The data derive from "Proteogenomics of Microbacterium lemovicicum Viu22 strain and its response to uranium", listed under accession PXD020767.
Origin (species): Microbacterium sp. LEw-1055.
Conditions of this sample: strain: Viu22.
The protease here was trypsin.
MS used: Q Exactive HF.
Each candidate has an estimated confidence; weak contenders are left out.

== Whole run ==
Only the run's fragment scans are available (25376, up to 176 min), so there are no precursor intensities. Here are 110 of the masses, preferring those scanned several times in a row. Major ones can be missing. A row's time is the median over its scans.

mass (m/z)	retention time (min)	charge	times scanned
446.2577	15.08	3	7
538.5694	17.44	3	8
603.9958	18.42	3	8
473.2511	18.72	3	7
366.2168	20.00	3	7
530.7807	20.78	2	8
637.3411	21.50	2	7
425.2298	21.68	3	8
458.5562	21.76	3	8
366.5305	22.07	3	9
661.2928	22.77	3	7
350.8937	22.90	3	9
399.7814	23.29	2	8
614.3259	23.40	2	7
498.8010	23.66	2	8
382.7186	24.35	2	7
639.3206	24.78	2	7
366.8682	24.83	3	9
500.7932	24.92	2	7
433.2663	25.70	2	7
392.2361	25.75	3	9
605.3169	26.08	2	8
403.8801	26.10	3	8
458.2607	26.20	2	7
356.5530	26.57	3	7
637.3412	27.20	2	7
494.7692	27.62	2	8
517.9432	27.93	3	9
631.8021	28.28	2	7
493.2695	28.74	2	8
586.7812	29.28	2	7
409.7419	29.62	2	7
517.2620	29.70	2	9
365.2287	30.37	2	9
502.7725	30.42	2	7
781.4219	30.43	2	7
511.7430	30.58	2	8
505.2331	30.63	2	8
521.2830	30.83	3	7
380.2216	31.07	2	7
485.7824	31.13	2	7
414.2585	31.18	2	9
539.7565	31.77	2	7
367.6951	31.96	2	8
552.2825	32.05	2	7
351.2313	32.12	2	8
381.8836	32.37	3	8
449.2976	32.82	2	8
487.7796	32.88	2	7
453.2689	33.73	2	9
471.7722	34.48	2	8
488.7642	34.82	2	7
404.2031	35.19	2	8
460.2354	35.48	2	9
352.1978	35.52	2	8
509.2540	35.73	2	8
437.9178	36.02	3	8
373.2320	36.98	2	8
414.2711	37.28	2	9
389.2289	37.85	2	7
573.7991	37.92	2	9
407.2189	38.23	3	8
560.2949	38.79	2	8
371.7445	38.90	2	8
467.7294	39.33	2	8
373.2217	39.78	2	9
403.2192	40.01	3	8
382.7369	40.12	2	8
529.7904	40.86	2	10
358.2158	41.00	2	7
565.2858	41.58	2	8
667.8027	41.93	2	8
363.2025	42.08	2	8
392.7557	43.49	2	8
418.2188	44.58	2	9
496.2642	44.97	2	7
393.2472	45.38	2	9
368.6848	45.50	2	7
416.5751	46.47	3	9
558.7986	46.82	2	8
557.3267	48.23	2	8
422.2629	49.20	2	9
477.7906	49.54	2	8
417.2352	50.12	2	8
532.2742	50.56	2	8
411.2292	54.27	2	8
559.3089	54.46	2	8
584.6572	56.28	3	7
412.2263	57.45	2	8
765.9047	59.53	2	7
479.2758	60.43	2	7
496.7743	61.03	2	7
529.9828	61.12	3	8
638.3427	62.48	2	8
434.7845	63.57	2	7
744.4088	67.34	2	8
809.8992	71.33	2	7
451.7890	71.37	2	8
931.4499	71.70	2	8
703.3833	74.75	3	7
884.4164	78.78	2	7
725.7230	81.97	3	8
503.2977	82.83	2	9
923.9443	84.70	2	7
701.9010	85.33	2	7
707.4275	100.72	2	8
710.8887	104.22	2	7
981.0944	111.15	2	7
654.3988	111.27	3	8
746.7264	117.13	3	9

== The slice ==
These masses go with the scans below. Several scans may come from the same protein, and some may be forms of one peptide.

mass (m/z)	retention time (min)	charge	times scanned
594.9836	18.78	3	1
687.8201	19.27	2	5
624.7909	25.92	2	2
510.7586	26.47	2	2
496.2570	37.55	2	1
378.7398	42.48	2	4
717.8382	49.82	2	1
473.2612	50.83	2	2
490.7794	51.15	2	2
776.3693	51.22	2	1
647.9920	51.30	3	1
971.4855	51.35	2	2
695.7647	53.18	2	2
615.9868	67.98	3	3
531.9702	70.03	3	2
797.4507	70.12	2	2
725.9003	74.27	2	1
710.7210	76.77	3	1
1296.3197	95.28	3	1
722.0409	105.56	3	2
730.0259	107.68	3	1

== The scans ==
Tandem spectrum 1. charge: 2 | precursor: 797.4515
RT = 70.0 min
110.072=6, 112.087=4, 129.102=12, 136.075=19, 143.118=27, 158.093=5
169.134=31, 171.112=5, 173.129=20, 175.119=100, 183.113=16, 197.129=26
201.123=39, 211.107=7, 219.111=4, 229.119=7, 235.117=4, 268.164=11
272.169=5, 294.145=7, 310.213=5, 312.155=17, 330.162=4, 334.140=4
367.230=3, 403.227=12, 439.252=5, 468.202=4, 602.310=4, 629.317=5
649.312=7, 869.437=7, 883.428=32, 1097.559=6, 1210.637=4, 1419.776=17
Assignments: {"y_1 +R": 175.119, "y_3 +LD": 403.227, "y_5 +PE": 629.317, "b_2 +GI": 171.112, "b_3 +P": 268.164, "b_4 +V": 367.230, "b_13": 1419.776, "y_1-17": 158.093, "y_7-17": 869.437, "y_9-17": 1097.559, "y_10-17": 1210.637, "a_2": 143.118, "int PV-28": 169.134, "int VT-28": 173.129, "int VT-18": 183.113, "int PV": 197.129, "int VT": 201.123, "int EV-18": 211.107, "int EV": 229.119, "int IPV": 310.213, "int EVT-18": 312.155, "int EVT": 330.162, "int PVLE": 439.252, "imm(R-17)": 112.087}
ID: GIPVLEVTRPELDR (0.90)

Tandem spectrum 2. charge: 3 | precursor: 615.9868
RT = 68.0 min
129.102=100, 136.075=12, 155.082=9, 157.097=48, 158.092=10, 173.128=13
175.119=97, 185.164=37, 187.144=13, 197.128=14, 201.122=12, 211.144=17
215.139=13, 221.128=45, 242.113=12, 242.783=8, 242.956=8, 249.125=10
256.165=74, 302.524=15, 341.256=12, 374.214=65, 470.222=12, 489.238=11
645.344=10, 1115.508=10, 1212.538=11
Assignments: {"y_1 +R": 175.119, "y_3 +AQ": 374.214, "y_4 +D": 489.238, "y_5 +R": 645.344, "b_2 +VG": 157.097, "b_3 +V": 256.165, "y_1-17": 158.092, "y_10-17": 1115.508, "a_2": 129.102, "int PG": 155.082, "int SL-28": 173.128, "int IT-28": 187.144, "int IT-18": 197.128, "int SL": 201.122, "int IT": 215.139, "int TF-28": 221.128, "int PGS": 242.113, "int TF": 249.125, "int PGSLD": 470.222}
ID: VGVITFPGSLDDRDAQR (0.90)

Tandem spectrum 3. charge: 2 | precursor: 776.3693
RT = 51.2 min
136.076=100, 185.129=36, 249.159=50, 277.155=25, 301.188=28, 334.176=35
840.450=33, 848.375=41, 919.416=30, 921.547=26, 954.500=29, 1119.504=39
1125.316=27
Assignments: {"y_8": 848.375, "y_9 +A": 919.416, "y_11 +EA": 1119.504, "b_2 +LY": 277.155, "b_3 +G": 334.176, "a_2": 249.159, "imm(Y)": 136.076}
ID: LYGVEAAGDGVDTER (0.90)

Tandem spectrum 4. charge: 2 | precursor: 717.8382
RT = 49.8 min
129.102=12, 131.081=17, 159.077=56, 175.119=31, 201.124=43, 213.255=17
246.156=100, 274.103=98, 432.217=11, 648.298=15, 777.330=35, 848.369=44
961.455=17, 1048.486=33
Assignments: {"y_1 +R": 175.119, "y_2 +A": 246.156, "y_4 +AD": 432.217, "y_6 +SE": 648.298, "y_7 +E": 777.330, "y_8 +A": 848.369, "y_9 +L": 961.455, "y_10 +S": 1048.486, "b_2 +SA": 159.077, "b_3 +D": 274.103, "a_2": 131.081, "int LS": 201.124}
ID: SADLSLAESEADAR (0.99)

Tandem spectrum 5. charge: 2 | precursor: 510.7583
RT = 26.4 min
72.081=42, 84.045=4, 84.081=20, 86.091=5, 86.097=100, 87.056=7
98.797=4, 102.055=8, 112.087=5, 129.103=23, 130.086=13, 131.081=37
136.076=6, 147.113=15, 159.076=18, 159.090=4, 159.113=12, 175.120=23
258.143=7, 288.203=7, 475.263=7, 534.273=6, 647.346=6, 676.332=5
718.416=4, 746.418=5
Assignments: {"y_1 +K": 147.113, "y_4 +AAW": 475.263, "y_6 +NS": 676.332, "b_2 +SA": 159.076, "y_1-18": 129.103, "y_1-17": 130.086, "a_2": 131.081, "int ASV": 258.143, "imm(V)": 72.081, "imm(K-17)": 84.081, "imm(N)": 87.056, "imm(W)": 159.090}
ID: SASVNSAAWK (0.90)

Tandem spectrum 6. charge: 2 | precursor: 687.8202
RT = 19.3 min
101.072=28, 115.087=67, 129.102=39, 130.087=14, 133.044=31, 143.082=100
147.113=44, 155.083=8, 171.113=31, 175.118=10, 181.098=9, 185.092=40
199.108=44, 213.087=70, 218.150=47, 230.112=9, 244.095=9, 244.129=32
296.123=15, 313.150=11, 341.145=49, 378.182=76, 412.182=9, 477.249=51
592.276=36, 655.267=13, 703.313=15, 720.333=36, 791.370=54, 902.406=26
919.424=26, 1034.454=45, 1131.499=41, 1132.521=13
Assignments: {"y_1 +K": 147.113, "y_2 +A": 218.150, "y_3 +C(cam)": 378.182, "y_4 +V": 477.249, "y_5 +D": 592.276, "y_6 +Q": 720.333, "y_7 +A": 791.370, "y_8 +Q": 919.424, "y_9 +D": 1034.454, "y_10 +P": 1131.499, "b_2 +AA": 143.082, "b_3 +T": 244.129, "y_1-18": 129.102, "y_1-17": 130.087, "y_6-17": 703.313, "y_8-17": 902.406, "a_2": 115.087, "int TP-28": 171.113, "int TP-18": 181.098, "int PD-28": 185.092, "int TP": 199.108, "int PD": 213.087, "int DQ": 244.095, "int PDQ": 341.145, "int PDQA": 412.182, "int PDQAQD": 655.267, "imm(Q)": 101.072, "imm(C(cam))": 133.044}
ID: AATPDQAQDVC(cam)AK (0.99)

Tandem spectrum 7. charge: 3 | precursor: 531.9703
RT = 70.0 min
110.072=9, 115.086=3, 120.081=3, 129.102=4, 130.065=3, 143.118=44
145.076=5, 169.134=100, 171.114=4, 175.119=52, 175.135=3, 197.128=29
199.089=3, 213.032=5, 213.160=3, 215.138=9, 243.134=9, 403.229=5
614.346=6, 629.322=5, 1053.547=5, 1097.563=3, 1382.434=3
Same neutral mass as scan 1, in a different charge state and at about the same time. The peaks in common include that scan's b_2, y_1, y_3 and y_5.
Assignments: {"y_1 +R": 175.119, "y_3 +LD": 403.229, "y_5 +PE": 629.322, "y_10(2+)": 614.346, "b_2 +GI": 171.114, "y_9-17": 1097.563, "a_2": 143.118}
ID: GIPVLEVTRPELDR (0.90)

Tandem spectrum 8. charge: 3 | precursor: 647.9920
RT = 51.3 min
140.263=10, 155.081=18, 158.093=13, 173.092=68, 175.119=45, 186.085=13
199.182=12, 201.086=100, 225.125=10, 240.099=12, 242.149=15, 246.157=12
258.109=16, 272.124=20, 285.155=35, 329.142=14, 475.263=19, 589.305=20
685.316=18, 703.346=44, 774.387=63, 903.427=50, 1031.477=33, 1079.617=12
Assignments: {"y_1 +R": 175.119, "y_2 +A": 246.157, "y_4 +TQ": 475.263, "y_5 +N": 589.305, "y_6 +N": 703.346, "y_7 +A": 774.387, "y_8 +E": 903.427, "y_9 +Q": 1031.477, "b_2 +AE": 201.086, "b_3 +A": 272.124, "b_7": 685.316, "y_1-17": 158.093, "a_2": 173.092, "int QG": 186.085, "int EQ-18": 240.099, "int LQ": 242.149, "int EQ": 258.109, "int QGV": 285.155}
ID: AEAEQGVLLQEANNTQAR (0.99)

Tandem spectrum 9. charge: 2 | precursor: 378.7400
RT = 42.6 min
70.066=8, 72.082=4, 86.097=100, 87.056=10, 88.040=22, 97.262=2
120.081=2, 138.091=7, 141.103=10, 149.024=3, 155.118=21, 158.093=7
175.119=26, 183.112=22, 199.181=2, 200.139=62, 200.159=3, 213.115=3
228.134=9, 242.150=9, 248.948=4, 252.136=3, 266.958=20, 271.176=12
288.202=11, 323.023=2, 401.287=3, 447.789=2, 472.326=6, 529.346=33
Assignments: {"y_1 +R": 175.119, "y_2 +I": 288.202, "y_3 +I": 401.287, "y_4 +A": 472.326, "y_5 +G": 529.346, "b_2 +NL": 228.134, "y_1-17": 158.093, "y_2-17": 271.176, "a_1": 87.056, "a_2": 200.139, "int LGA": 242.150, "imm(L/I)": 86.097}
ID: NLGAIIR (0.99)

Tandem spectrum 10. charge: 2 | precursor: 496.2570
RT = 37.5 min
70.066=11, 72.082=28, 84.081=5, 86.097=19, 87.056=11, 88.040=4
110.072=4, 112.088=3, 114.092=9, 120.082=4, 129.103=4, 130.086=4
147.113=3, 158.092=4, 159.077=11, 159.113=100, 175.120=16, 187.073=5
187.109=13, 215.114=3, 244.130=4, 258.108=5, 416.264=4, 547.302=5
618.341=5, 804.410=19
Assignments: -
ID: no reliable match

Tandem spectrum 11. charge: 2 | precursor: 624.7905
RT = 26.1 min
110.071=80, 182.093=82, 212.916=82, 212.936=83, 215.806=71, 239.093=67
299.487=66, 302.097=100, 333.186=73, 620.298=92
Assignments: {"y_3 +GTR": 333.186, "y_6 +TAD": 620.298, "b_3 +ADD": 302.097}
ID: ADDVEVTADGTR (0.90)

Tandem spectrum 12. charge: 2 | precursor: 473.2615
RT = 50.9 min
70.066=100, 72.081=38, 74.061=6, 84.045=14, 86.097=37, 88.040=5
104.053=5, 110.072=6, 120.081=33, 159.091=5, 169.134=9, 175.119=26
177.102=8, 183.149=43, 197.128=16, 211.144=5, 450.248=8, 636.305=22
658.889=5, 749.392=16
Assignments: {"y_1 +R": 175.119, "y_4 +AFG": 450.248, "y_6 +GE": 636.305, "y_7 +L": 749.392, "b_2 +VP": 197.128, "a_2": 169.134, "int PL-28": 183.149, "int PL": 211.144, "imm(P)": 70.066, "imm(V)": 72.081, "imm(E-18)": 84.045, "imm(L/I)": 86.097, "imm(F)": 120.081}
ID: VPLGEAFGR (0.99)

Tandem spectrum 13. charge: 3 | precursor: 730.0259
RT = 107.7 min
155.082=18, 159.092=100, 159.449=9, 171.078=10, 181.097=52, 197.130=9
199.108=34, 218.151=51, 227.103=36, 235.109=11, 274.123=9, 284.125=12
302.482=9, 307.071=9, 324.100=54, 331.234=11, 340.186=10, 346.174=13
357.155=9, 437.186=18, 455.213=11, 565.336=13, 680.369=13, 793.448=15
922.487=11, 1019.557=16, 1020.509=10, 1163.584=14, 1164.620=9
Assignments: {"y_2 +AK": 218.151, "y_3 +I": 331.234, "y_5 +AY": 565.336, "y_6 +D": 680.369, "y_7 +L": 793.448, "y_8 +E": 922.487, "y_9 +P": 1019.557, "y_11 +SG": 1163.584, "b_2 +YC(cam)": 324.100, "b_3 +L": 437.186, "int GP": 155.082, "int PE-28": 199.108, "int PE": 227.103, "int AY": 235.109, "int C(cam)L": 274.123, "int GPE": 284.125, "int PEL": 340.186, "int PELD": 455.213, "imm(W)": 159.092}
ID: YC(cam)LITSWTSGPELDAYIAK (0.99)

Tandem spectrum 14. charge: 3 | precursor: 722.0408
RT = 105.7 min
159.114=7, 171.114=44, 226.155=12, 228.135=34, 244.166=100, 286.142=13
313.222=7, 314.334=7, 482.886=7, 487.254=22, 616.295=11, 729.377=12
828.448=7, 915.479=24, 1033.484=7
Assignments: -
ID: none found

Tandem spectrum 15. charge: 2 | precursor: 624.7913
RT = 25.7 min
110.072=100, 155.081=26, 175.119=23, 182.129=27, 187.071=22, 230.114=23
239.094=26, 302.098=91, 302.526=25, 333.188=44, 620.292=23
Assignments: {"y_1 +R": 175.119, "y_3 +GT": 333.188, "b_2 +AD": 187.071, "b_3 +D": 302.098}
ID: ADDVEVTADGTR (0.90)

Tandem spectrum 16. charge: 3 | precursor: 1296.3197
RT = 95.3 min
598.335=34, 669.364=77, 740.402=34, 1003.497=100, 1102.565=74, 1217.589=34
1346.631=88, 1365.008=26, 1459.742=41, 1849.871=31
Assignments: {"y_9": 1003.497, "y_10 +V": 1102.565, "y_11 +D": 1217.589, "y_12 +E": 1346.631, "b_5": 598.335, "b_6 +A": 669.364, "b_7 +A": 740.402}
ID: RQEALAAGKQELAASSLDAQFNQLEDVGELTEVEAR (0.60)

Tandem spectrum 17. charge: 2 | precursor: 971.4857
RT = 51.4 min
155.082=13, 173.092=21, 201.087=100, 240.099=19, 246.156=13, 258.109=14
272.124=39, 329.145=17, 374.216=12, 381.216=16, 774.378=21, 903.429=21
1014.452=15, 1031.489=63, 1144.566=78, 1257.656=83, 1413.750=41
The same neutral mass as scan 8, in a different charge state and at about the same time. Recurring here: that scan's b_2, b_3, y_2, y_7, y_8 and y_9.
Assignments: {"y_2 +AR": 246.156, "y_3 +Q": 374.216, "y_7": 774.378, "y_8 +E": 903.429, "y_9 +Q": 1031.489, "y_10 +L": 1144.566, "y_11 +L": 1257.656, "y_13 +GV": 1413.750, "b_2 +AE": 201.087, "b_3 +A": 272.124, "y_9-17": 1014.452, "a_2": 173.092, "int EQ-18": 240.099, "int EQ": 258.109, "int AEQ": 329.145}
ID: AEAEQGVLLQEANNTQAR (0.99)

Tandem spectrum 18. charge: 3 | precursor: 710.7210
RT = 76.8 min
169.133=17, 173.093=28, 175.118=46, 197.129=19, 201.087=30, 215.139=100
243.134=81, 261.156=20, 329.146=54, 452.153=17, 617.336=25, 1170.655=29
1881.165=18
Assignments: {"y_1 +R": 175.118, "y_5": 617.336, "y_10": 1170.655, "b_2 +AE": 201.087, "b_3 +Q": 329.146, "a_2": 173.093, "int PV-28": 169.133, "int PV": 197.129}
ID: AEQVVLFGDPVTQKPTPFR with an M+1 precursor (0.90)

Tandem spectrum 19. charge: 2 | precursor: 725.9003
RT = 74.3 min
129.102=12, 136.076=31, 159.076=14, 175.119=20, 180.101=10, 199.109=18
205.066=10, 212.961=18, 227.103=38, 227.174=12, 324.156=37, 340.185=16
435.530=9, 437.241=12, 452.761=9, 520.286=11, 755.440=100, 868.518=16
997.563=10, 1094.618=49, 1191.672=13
Assignments: {"y_1 +R": 175.119, "y_7": 755.440, "y_8 +L": 868.518, "y_9 +E": 997.563, "y_10 +P": 1094.618, "y_11 +P": 1191.672, "b_2 +TG": 159.076, "int TP": 199.109, "int PE": 227.103, "int II": 227.174, "int PPE": 324.156, "int PEL": 340.185, "int PPEL": 437.241}
ID: TGTPPELPAEIIGR (0.99)

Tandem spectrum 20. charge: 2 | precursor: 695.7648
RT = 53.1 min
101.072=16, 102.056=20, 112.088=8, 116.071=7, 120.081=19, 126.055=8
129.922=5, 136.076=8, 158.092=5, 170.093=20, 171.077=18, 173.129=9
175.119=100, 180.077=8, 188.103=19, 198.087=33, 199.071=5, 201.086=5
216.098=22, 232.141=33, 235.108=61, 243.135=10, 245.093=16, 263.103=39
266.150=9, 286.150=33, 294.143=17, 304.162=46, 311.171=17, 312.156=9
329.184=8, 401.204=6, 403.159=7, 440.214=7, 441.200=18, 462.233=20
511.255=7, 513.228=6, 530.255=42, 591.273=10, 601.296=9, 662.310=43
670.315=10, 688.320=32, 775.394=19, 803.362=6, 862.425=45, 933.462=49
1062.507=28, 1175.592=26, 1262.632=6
Assignments: -
ID: none found
Several fragments fit a peptide of similar m/z: QSLEASLAETEGR (2+, m/z 695.84): y_1 175.119, b_2 216.098, y_2 232.141, b_3 329.184, y_4 462.233, y_5 591.273, y_6 662.310, y_7 775.394, y_8 862.425, y_9 933.462, y_10 1062.507, y_11 1175.592

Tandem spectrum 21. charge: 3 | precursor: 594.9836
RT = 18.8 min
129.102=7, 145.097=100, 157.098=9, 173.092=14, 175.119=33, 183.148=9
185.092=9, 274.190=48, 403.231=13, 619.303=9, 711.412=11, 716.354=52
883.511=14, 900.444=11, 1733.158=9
Assignments: {"y_1 +R": 175.119, "y_2 +V": 274.190, "y_3 +E": 403.231, "y_5 +TD": 619.303, "y_6 +P": 716.354, "y_8 +PS": 900.444, "b_2 +TA": 173.092, "b_8": 883.511, "a_2": 145.097, "int PS-28": 157.098, "int PS": 185.092, "int PLRSEK": 711.412}
ID: TAPLRSEKPSPTDEVR (0.90)

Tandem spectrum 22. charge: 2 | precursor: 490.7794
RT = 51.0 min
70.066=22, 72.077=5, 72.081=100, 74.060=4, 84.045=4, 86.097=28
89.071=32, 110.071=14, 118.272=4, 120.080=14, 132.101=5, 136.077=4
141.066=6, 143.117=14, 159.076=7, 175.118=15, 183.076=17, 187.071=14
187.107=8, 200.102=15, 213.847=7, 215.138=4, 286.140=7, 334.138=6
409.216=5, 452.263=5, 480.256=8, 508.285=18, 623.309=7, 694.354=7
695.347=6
Assignments: -
ID: no reliable match

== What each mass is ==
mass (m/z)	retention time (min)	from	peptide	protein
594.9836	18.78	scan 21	TAPLRSEKPSPTDEVR	-
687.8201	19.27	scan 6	AATPDQAQDVC(cam)AK	-
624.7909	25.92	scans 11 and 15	ADDVEVTADGTR	-
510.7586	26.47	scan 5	SASVNSAAWK	RNA methyltransferase (A0A147EX59)
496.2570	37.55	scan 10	not assigned	-
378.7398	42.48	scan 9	NLGAIIR	RNA methyltransferase (A0A147EX59)
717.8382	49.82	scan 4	SADLSLAESEADAR	-
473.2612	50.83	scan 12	VPLGEAFGR	-
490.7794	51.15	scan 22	not assigned	-
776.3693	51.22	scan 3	LYGVEAAGDGVDTER	-
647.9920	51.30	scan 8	AEAEQGVLLQEANNTQAR	-
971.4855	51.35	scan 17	AEAEQGVLLQEANNTQAR	-
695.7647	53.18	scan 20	not assigned	-
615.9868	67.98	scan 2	VGVITFPGSLDDRDAQR	-
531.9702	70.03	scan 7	GIPVLEVTRPELDR	RNA methyltransferase (A0A147EX59)
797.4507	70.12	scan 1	GIPVLEVTRPELDR	RNA methyltransferase (A0A147EX59)
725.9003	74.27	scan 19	TGTPPELPAEIIGR	-
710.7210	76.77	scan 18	AEQVVLFGDPVTQKPTPFR with an M+1 precursor	-
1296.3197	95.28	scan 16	RQEALAAGKQELAASSLDAQFNQLEDVGELTEVEAR (uncertain)	-
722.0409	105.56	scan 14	not assigned	-
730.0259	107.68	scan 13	YC(cam)LITSWTSGPELDAYIAK	-

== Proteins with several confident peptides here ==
- Scans 1, 5, 7 and 9: 3 peptides of RNA methyltransferase (NS220_08590, A0A147EX59, Microbacterium testaceum). These scans cover residues 131-144, 194-200 and 217-226 of its 332 residues.